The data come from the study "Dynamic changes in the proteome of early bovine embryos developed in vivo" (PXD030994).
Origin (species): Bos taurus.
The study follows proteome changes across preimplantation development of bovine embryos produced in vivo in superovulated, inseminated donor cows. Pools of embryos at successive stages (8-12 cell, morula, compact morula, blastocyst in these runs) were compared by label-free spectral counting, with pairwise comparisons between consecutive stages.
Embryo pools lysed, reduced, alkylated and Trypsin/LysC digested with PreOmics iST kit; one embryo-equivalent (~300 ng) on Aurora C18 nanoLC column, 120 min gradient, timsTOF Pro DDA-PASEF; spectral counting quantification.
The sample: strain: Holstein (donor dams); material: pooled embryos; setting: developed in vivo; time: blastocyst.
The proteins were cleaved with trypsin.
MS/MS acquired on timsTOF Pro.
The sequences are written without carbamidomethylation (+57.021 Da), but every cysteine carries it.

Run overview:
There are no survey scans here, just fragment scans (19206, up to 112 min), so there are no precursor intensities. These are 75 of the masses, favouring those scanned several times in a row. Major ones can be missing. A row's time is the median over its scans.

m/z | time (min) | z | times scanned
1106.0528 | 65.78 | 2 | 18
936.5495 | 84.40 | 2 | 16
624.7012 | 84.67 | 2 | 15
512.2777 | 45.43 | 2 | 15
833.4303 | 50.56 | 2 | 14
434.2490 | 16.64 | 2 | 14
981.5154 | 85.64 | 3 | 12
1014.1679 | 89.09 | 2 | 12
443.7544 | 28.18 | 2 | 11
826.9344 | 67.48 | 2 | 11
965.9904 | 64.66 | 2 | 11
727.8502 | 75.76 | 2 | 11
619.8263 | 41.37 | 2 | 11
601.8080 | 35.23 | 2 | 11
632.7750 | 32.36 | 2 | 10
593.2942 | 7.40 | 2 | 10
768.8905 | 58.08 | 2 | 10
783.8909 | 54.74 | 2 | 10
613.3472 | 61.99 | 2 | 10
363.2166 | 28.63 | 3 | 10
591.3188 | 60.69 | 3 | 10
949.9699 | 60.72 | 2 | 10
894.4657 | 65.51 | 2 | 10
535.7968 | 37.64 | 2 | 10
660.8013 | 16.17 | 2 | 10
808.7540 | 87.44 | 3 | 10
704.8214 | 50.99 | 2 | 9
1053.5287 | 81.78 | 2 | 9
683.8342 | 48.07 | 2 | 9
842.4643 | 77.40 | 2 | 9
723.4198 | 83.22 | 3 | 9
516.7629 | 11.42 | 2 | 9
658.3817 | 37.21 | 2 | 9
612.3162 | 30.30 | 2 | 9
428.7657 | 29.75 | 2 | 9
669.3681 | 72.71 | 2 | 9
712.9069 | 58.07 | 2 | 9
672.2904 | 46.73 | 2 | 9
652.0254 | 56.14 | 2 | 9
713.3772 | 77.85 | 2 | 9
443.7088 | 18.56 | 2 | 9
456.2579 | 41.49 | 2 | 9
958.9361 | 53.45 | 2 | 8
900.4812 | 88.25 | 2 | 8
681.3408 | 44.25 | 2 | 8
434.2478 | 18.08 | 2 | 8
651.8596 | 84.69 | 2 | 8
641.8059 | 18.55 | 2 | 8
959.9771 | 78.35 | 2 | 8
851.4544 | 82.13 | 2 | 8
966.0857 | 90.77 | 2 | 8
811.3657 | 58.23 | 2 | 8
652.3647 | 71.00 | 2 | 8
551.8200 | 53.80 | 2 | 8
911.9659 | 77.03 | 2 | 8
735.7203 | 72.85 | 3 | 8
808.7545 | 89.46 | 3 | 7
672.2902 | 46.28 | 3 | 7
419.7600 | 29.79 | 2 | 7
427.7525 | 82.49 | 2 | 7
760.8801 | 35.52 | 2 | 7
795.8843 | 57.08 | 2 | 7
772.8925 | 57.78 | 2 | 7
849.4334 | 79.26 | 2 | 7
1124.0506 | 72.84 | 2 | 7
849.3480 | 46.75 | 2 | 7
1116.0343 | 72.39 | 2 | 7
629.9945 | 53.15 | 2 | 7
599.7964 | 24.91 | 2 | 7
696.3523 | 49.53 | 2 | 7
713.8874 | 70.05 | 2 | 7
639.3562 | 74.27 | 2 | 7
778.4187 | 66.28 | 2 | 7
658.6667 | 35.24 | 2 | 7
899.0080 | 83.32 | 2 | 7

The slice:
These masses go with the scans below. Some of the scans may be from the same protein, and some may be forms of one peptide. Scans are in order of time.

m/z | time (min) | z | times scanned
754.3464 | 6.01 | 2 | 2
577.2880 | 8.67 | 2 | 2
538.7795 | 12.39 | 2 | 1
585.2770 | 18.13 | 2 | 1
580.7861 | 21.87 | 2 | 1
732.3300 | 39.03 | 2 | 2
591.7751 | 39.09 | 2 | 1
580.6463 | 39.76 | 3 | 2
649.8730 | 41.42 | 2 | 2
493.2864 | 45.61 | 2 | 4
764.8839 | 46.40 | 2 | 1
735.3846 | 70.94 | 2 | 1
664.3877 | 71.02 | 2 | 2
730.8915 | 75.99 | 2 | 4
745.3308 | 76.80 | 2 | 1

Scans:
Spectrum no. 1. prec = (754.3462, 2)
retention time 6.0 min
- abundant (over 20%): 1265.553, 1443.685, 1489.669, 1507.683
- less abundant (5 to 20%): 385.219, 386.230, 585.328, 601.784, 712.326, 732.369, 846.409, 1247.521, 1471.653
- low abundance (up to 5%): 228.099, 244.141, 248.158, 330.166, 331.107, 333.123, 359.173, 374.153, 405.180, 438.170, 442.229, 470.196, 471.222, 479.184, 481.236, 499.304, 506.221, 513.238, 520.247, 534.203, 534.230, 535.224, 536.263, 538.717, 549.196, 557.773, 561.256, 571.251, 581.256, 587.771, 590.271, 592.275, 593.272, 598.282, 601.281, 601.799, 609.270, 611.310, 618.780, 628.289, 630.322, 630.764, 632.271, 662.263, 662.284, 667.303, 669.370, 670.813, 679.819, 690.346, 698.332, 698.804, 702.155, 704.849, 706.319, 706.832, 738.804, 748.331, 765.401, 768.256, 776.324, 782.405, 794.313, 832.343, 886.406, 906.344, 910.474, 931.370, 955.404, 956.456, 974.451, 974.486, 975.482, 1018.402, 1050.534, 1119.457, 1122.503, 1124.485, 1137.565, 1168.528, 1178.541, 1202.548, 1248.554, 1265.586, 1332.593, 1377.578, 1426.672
Sequences that fit:
1. LESGM[+15.9949]QNM[+15.9949]SIHTK 99%
Source protein: Keratin, type II cytoskeletal 8 (KRT8, P05786) (or a close relative)
Explained peaks:
- y2, 248.158
- y3, 385.219
- y5, 585.328
- y6, 732.369
- y7, 846.409
- y8, 974.486
- y9++, 561.256
- y10, 1178.541
- y11, 1265.553
- b3, 330.166
- b5, 534.230
- b6, 662.284
- b7, 776.324
- b11++, 630.764
- y8-CH4SO, 910.474
- y8-H2O, 956.456
- y10-NH3++, 581.256
- y11-NH3, 1248.554
- y12-NH3, 1377.578
- b6-CH4SO, 598.282
- b7-CH4SO, 712.326
- b8-NH3, 906.344
- a7, 748.331
- parent, 1507.683
- int(GM[+15.9949]Q), 333.123

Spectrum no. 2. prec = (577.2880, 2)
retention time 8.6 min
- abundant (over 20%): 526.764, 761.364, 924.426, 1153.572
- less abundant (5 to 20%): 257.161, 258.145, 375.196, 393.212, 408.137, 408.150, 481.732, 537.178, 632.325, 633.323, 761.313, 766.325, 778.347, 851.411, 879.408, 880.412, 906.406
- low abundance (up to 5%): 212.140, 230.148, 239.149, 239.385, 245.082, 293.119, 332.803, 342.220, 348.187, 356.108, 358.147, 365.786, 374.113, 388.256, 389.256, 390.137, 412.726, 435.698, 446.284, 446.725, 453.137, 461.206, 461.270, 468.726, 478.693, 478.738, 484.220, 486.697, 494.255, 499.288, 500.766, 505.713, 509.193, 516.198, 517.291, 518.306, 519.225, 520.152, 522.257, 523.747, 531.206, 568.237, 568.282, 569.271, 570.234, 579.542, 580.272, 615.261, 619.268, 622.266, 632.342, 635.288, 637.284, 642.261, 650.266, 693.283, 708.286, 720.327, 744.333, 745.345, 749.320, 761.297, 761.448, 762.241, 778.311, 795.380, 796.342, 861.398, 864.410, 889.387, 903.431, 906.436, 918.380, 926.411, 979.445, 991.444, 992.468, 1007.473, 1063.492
Sequences that fit:
1. TKYEDEIQK 99%
Source protein: Keratin, type II cytoskeletal 8 (KRT8, P05786) (or a close relative)
Explained peaks:
- y3, 388.256
- y4, 517.291
- y5, 632.325
- y6, 761.364
- y7, 924.426
- y8++, 526.764
- b2, 230.148
- b3, 393.212
- b4, 522.257
- b5, 637.284
- b6, 766.325
- b7, 879.408
- b8, 1007.473
- y2-H2O, 257.161
- y2-NH3, 258.145
- y4-H2O, 499.288
- y6-NH3, 744.333
- y7-H2O, 906.406
- b2-H2O, 212.140
- b3-H2O, 375.196
- b5-H2O, 619.268
- b7-H2O, 861.398
- a7, 851.411
- parent-H2O++, 568.282
- parent, 1153.572
- int(YED), 408.137
- int(YEDE), 537.178

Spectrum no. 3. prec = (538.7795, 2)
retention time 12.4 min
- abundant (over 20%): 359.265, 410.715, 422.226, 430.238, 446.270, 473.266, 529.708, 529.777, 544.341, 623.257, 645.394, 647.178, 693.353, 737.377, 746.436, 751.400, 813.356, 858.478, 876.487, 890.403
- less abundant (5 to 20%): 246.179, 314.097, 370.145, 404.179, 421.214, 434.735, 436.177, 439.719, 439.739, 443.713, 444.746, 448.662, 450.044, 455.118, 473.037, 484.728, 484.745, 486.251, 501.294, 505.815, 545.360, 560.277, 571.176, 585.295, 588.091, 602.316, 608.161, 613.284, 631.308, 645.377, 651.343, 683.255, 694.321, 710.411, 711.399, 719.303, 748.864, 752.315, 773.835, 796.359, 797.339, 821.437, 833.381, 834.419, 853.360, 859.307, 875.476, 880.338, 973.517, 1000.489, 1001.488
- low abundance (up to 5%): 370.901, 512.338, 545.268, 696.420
Sequences that fit:
1. SNETTANLVK 99%
Source protein: tRNA (guanine(27)-N(2))-dimethyltransferase (TRMT1L, A5D7S3)
Explained peaks:
- y2, 246.179
- y3, 359.265
- y5, 544.341
- y6, 645.394
- y7, 746.436
- y8, 875.476
- b3-NH3, 314.097
- parent-H2O++, 529.777

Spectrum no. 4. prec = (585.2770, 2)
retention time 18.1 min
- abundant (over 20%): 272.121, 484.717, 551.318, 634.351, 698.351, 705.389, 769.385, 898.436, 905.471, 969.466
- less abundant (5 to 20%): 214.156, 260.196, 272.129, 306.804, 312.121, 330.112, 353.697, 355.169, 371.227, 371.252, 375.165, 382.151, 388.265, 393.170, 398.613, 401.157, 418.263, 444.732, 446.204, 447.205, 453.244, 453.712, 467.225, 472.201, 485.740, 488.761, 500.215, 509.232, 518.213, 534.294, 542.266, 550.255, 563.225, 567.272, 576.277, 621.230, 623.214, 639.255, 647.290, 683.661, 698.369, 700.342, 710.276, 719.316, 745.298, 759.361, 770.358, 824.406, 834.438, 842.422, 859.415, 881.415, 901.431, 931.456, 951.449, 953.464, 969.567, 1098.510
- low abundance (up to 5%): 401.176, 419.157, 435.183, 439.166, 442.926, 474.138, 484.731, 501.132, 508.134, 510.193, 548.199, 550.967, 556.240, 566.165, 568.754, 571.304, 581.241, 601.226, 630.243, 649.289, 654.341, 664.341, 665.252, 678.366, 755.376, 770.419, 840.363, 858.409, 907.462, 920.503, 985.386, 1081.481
Sequences that fit:
1. AEAEAM[+15.9949]YQIK 98%
Source protein: Keratin, type II cytoskeletal 8 (KRT8, P05786) (or a close relative)
Explained peaks:
- y2, 260.196
- y4, 551.318
- y5, 698.351
- y6, 769.385
- y7, 898.436
- y8, 969.466
- y9, 1098.510
- b3, 272.121
- b5, 472.201
- y3-NH3, 371.227
- y4-NH3, 534.294
- y5-CH4SO, 634.351
- y6-CH4SO, 705.389
- y7-CH4SO, 834.438
- y7-NH3, 881.415
- y8-CH4SO, 905.471
- y8-H2O, 951.449
- y9-NH3, 1081.481
- b6-H2O, 601.226
- parent-H2O++, 576.277
- int(AEAM[+15.9949]), 419.157
- int(M[+15.9949]YQ), 439.166

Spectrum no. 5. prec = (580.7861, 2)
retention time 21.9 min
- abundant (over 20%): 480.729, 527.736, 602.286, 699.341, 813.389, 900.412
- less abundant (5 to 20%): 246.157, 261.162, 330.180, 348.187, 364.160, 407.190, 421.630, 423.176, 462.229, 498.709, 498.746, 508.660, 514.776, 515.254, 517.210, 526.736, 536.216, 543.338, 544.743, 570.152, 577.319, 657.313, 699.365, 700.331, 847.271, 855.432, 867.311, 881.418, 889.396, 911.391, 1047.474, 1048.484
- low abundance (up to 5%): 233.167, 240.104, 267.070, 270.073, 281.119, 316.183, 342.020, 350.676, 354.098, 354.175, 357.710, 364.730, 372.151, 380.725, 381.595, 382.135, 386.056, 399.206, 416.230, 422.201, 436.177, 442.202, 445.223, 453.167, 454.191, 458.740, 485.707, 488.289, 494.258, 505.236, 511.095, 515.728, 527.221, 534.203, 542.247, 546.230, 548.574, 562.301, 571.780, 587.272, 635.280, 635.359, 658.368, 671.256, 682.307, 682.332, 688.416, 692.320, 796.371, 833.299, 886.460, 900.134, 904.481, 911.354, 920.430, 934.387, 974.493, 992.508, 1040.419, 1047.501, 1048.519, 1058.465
Sequences that fit:
1. IFSNPSGPDAR 99%
Source protein: Phosphoethanolamine/phosphocholine phosphatase (PHOSPHO1, E1BCN8)
Explained peaks:
- y2, 246.157
- y5, 515.254
- y6, 602.286
- y7, 699.341
- y8, 813.389
- y8++, 407.190
- y9, 900.412
- y10, 1047.474
- b2, 261.162
- b3, 348.187
- b4, 462.229
- y7-NH3, 682.307
- y8-NH3, 796.371
- y9-NH3++, 442.202
- y10-NH3++, 515.728
- b3-H2O, 330.180
- b5-NH3, 542.247
- a2, 233.167
- parent-H2O++, 571.780
- int(PSGPD), 454.191

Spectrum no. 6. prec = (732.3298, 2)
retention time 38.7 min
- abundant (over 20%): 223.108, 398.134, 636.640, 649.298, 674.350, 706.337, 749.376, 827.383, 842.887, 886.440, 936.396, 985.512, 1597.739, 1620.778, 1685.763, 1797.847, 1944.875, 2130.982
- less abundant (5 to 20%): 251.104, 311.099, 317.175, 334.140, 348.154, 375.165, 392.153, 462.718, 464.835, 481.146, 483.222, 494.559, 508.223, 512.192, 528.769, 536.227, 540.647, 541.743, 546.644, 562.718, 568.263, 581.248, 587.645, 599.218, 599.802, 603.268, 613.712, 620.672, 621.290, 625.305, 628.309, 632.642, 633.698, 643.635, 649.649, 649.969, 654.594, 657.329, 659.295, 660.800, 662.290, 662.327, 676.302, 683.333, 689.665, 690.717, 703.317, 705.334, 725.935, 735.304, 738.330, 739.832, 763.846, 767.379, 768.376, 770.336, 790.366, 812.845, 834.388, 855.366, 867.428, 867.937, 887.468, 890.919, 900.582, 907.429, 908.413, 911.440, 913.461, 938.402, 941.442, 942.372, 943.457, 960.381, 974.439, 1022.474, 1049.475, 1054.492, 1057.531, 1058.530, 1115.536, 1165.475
Sequences that fit: unidentified

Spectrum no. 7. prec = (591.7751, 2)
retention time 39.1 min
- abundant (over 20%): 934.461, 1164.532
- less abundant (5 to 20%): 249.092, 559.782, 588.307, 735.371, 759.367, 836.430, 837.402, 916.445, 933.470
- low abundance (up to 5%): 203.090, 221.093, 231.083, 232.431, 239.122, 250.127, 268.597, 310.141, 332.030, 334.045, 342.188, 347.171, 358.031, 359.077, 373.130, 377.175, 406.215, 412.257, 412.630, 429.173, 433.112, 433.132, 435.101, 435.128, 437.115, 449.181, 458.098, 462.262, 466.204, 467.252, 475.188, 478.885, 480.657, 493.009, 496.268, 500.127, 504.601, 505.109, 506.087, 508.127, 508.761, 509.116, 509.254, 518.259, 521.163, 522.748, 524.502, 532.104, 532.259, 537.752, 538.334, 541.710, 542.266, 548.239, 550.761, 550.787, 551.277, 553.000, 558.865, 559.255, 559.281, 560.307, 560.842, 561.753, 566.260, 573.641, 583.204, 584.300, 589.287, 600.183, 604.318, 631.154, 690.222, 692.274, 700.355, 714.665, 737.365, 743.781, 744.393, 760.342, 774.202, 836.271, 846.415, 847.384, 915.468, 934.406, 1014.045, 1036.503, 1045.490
Sequences that fit:
1. M[+15.9949]TPLEQYER 75%
2. another sequence or form 25%
Source protein: Amyloid beta precursor like protein 1 (APLP1, A0A3Q1N609), if the peptide is right
Explained peaks:
- y6, 837.402
- y7, 934.461
- y8++, 518.259
- b2, 249.092
- y7-H2O, 916.445
- y8-H2O++, 509.254
- b2-H2O, 231.083
- a2, 221.093

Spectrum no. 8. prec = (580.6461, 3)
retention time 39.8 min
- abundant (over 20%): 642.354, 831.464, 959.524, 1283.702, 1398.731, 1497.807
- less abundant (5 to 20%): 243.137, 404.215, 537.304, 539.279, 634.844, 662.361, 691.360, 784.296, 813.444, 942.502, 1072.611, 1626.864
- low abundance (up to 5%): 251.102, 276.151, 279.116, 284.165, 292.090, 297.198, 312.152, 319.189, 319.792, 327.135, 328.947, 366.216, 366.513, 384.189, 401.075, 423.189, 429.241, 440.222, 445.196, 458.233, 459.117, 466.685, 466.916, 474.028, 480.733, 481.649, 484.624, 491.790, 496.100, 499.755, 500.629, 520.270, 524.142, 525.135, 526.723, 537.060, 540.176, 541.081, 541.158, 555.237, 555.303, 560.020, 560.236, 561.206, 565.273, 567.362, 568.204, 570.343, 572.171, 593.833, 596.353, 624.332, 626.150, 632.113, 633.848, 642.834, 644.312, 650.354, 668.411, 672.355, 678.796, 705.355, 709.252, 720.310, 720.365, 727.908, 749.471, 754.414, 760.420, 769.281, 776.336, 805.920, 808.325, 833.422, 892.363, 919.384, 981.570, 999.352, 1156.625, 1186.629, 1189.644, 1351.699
Sequences that fit:
1. LEVDPNIQAVRTQEK 99%
Source protein: Keratin, type II cytoskeletal 8 (KRT8, P05786) (or a close relative)
Explained peaks:
- y2, 276.151
- y3, 404.215
- y6, 760.420
- y7, 831.464
- y8, 959.524
- y9, 1072.611
- y10++, 593.833
- y11, 1283.702
- y11++, 642.354
- y12, 1398.731
- y12+++, 466.916
- y13, 1497.807
- y14, 1626.864
- b2, 243.137
- y7-H2O, 813.444
- y8-NH3, 942.502
- y11-NH3++, 633.848
- y12-NH3++, 691.360
- int(VDP), 312.152

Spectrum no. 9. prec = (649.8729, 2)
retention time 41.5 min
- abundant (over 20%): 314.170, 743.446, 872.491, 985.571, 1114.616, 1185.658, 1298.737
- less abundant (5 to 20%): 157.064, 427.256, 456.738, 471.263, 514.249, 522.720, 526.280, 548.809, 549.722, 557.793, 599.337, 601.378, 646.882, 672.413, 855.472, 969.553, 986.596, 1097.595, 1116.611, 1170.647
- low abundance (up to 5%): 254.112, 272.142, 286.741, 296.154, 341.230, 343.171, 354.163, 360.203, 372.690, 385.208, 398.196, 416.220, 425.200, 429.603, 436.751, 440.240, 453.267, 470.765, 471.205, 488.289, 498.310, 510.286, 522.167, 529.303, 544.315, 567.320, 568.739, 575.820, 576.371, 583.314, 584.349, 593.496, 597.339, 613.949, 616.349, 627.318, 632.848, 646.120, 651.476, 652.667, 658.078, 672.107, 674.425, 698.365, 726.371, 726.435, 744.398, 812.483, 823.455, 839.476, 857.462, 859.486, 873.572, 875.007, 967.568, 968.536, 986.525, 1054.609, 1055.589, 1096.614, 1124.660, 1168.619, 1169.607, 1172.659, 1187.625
Sequences that fit:
1. LAELEAALRNAK 99%
Source protein: Keratin, type II cytoskeletal 8 (KRT8, P05786) (or a close relative)
Explained peaks:
- y4, 488.289
- y5, 601.378
- y6, 672.413
- y7, 743.446
- y8, 872.491
- y8++, 436.751
- y9, 985.571
- y10, 1114.616
- y11, 1185.658
- b3, 314.170
- b4, 427.256
- b7, 698.365
- b9, 967.568
- y4-NH3, 471.263
- y5-NH3, 584.349
- y7-NH3, 726.435
- y8-NH3, 855.472
- y9-NH3, 968.536
- y10-H2O, 1096.614
- y10-NH3, 1097.595
- y10-H2O++, 548.809
- y11-NH3, 1168.619
- parent, 1298.737
- int(ALR), 341.230
- int(LEAA), 385.208

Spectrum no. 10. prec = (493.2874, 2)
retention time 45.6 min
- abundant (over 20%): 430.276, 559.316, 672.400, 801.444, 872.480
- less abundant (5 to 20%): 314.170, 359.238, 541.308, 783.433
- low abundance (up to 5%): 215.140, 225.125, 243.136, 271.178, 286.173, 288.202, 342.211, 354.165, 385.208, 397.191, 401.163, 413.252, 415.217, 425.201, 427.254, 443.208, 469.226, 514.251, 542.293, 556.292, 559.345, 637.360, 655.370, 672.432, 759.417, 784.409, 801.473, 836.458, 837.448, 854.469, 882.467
Compared with scan 9, the neutral mass is about 313.17 Da lighter. The peaks in common include scan 9's b3 and b4. Shifted by that mass: scan 9's y5 to 288.202 (y2 here), y6 to 359.238 (y3 here), y7 to 430.276 (y4 here), y8 to 559.316 (y5 here), y9 to 672.400 (y6 here).
Sequences that fit:
1. LAELEAALR 99%
Source protein: Keratin, type II cytoskeletal 8 (KRT8, P05786) (or a close relative)
Explained peaks:
- y2, 288.202
- y3, 359.238
- y4, 430.276
- y5, 559.316
- y6, 672.400
- y7, 801.444
- y8, 872.480
- b3, 314.170
- b4, 427.254
- b5, 556.292
- y2-NH3, 271.178
- y3-NH3, 342.211
- y4-NH3, 413.252
- y5-H2O, 541.308
- y5-NH3, 542.293
- y6-NH3, 655.370
- y7-H2O, 783.433
- y8-H2O, 854.469
- a3, 286.173
- int(LEAA), 385.208
- int(AELE), 443.208

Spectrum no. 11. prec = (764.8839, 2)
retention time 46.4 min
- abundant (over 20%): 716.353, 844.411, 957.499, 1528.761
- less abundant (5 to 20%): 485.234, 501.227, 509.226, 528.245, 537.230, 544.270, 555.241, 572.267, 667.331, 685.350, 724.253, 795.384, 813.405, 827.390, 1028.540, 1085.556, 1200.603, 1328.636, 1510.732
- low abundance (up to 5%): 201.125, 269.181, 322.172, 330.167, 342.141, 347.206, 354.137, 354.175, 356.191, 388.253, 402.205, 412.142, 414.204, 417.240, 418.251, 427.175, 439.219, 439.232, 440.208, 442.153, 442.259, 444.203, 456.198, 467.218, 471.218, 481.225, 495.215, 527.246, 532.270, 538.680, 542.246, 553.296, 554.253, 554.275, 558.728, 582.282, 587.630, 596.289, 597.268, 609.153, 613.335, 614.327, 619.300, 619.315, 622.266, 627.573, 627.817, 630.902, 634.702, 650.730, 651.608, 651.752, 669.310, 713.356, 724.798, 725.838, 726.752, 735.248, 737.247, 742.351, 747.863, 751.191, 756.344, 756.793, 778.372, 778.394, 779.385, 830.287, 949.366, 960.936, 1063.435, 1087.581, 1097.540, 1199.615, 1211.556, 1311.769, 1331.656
Sequences that fit:
1. SLENGALQPSDLER 99%
Source protein: Serine/threonine-protein kinase 24 (STK24, A0AAA9SDZ0)
Explained peaks:
- y3, 417.240
- y4, 532.270
- y5, 619.300
- y6, 716.353
- y7, 844.411
- y8, 957.499
- y9, 1028.540
- y10, 1085.556
- y11, 1199.615
- y12, 1328.636
- b2, 201.125
- b3, 330.167
- b4, 444.203
- b5, 501.227
- b6, 572.267
- b7, 685.350
- b8, 813.405
- y7-NH3, 827.390
- y7-NH3++, 414.204
- b4-NH3, 427.175
- b6-H2O, 554.253
- b6-NH3, 555.241
- b7-H2O, 667.331
- b8-H2O, 795.384
- a6, 544.270
- parent, 1528.761
- int(NGAL), 356.191
- int(PSDLE), 542.246

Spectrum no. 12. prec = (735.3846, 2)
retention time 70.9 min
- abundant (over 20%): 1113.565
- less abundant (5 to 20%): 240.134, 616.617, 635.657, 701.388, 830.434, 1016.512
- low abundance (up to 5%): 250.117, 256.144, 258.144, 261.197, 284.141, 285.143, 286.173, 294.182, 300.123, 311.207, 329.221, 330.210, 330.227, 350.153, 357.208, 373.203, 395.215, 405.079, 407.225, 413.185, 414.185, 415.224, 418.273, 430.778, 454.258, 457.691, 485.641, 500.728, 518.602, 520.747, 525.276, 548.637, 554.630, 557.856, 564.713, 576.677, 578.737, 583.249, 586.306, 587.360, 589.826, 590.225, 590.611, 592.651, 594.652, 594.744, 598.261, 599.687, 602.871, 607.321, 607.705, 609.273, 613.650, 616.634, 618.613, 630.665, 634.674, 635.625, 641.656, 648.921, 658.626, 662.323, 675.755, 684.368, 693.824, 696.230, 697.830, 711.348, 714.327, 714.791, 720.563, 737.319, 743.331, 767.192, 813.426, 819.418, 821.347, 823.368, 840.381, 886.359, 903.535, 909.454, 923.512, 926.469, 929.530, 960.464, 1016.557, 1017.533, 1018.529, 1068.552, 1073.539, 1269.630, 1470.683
Sequences that fit:
1. ASVVPWENAIEVR 99%
Source protein: Phosphoethanolamine/phosphocholine phosphatase (PHOSPHO1, E1BCN8)
Explained peaks:
- y5, 587.360
- y6, 701.388
- y7, 830.434
- y8, 1016.512
- y9, 1113.565
- b3, 258.144
- b4, 357.208
- b5, 454.258
- y6-NH3, 684.368
- b3-H2O, 240.134
- int(SVV), 286.173
- int(PWENA), 598.261
- int(PWENAI), 711.348

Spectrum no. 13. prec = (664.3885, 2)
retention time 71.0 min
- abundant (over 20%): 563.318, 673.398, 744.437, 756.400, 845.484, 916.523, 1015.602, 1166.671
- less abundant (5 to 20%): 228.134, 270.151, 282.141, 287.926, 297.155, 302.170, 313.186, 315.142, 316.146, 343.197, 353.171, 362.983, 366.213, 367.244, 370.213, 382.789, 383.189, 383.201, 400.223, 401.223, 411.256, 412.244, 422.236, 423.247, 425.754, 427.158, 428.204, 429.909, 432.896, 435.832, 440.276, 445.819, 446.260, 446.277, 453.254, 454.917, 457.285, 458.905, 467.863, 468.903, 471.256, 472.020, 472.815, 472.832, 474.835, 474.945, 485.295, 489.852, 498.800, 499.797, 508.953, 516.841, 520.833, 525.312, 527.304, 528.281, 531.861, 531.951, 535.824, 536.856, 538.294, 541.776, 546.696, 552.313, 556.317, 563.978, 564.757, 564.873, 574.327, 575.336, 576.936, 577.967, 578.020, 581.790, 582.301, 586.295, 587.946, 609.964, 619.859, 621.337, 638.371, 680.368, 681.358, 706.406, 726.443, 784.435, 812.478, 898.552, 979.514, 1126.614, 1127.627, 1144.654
Sequences that fit:
1. ALQVATAVQWIK 99%
Source protein: Integrin alpha-5 (ITGA5, Q27977)
Explained peaks:
- y3, 446.277
- y4, 574.327
- y5, 673.398
- y6, 744.437
- y7, 845.484
- y7++, 423.247
- y8, 916.523
- b3, 313.186
- y10-NH3, 1126.614
- y10-H2O++, 563.318
- y11-H2O++, 619.859
- int(VATA), 343.197
- y10-NH3 isotope, 1127.627

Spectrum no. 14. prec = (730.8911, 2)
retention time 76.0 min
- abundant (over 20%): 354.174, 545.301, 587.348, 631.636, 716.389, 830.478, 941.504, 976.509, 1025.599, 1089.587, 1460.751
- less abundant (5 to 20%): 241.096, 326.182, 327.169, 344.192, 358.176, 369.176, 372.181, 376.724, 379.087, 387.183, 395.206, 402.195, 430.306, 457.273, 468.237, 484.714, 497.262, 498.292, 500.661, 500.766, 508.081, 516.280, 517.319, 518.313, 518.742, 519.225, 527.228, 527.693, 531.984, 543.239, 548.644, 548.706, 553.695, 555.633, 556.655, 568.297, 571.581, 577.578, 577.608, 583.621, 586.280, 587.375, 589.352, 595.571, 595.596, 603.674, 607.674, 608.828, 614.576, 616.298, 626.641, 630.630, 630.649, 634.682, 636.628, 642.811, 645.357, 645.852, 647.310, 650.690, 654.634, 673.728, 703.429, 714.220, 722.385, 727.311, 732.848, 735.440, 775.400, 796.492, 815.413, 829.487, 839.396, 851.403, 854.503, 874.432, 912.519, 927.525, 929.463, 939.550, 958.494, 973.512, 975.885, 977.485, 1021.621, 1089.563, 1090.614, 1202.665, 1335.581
Sequences that fit:
1. GNSIIM[+15.9949]LEALERV 99%
Source protein: Small nuclear ribonucleoprotein G (SNRPG, Q3ZBL0)
Explained peaks:
- y5, 587.348
- y6, 716.389
- y7, 829.487
- y8, 976.509
- y9, 1089.587
- y9++, 545.301
- y10, 1202.665
- y11++, 645.357
- b4, 372.181
- b8, 874.432
- y8-H2O, 958.494
- y9-CH4SO, 1025.599
- b3-H2O, 241.096
- b4-H2O, 354.174
- b5-NH3, 468.237
- a4, 344.192
- parent-NH3++, 722.385

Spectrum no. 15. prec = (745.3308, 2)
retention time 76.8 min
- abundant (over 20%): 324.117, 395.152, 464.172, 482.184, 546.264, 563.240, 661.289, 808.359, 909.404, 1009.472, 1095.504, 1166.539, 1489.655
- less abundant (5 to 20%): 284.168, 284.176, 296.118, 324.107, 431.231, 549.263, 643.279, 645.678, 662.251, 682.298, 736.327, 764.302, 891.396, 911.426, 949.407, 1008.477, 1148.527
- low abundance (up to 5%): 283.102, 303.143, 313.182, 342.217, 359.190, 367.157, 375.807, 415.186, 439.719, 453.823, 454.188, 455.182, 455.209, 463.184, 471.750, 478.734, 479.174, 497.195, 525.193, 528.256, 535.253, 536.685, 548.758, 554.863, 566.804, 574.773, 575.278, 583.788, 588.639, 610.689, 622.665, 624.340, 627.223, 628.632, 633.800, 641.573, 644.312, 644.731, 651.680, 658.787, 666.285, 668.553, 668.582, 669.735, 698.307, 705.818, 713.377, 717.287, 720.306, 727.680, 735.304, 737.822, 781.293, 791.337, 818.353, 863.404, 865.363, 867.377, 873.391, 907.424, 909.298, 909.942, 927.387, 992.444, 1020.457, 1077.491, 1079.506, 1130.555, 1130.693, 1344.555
Sequences that fit: no peptide assigned

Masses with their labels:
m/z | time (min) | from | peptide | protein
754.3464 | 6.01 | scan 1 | LESGM[+15.9949]QNM[+15.9949]SIHTK | KRT8 (or a close relative)
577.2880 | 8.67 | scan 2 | TKYEDEIQK | KRT8 (or a close relative)
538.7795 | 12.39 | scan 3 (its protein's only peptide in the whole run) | SNETTANLVK | TRMT1L (rests on one peptide)
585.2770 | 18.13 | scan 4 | AEAEAM[+15.9949]YQIK | KRT8 (or a close relative)
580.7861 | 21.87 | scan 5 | IFSNPSGPDAR | PHOSPHO1
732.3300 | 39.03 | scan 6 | no label | -
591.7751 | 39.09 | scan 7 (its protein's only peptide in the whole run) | M[+15.9949]TPLEQYER (uncertain) | APLP1, if the peptide is right (rests on one peptide)
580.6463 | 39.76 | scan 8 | LEVDPNIQAVRTQEK | KRT8 (or a close relative)
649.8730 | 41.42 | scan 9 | LAELEAALRNAK | KRT8 (or a close relative)
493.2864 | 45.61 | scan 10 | LAELEAALR | KRT8 (or a close relative)
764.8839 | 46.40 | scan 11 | SLENGALQPSDLER | STK24
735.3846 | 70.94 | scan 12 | ASVVPWENAIEVR | PHOSPHO1
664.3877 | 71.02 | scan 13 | ALQVATAVQWIK | ITGA5
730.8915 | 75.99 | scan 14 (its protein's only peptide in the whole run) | GNSIIM[+15.9949]LEALERV | SNRPG (rests on one peptide)
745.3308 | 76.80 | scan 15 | no label | -

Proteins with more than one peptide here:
- Scans 1, 2, 4, 8, 9 and 10: 6 peptides of Keratin, type II cytoskeletal 8 (KRT8, P05786). These scans cover residues 85-99, 184-192, 283-292, 360-371 and 409-421 of its 478 residues. 1 of the peptides could also come from a close relative.
- Scans 5 and 12: 2 peptides of Phosphoethanolamine/phosphocholine phosphatase (PHOSPHO1, E1BCN8). These scans cover residues 226-236 and 326-338 of its 348 residues.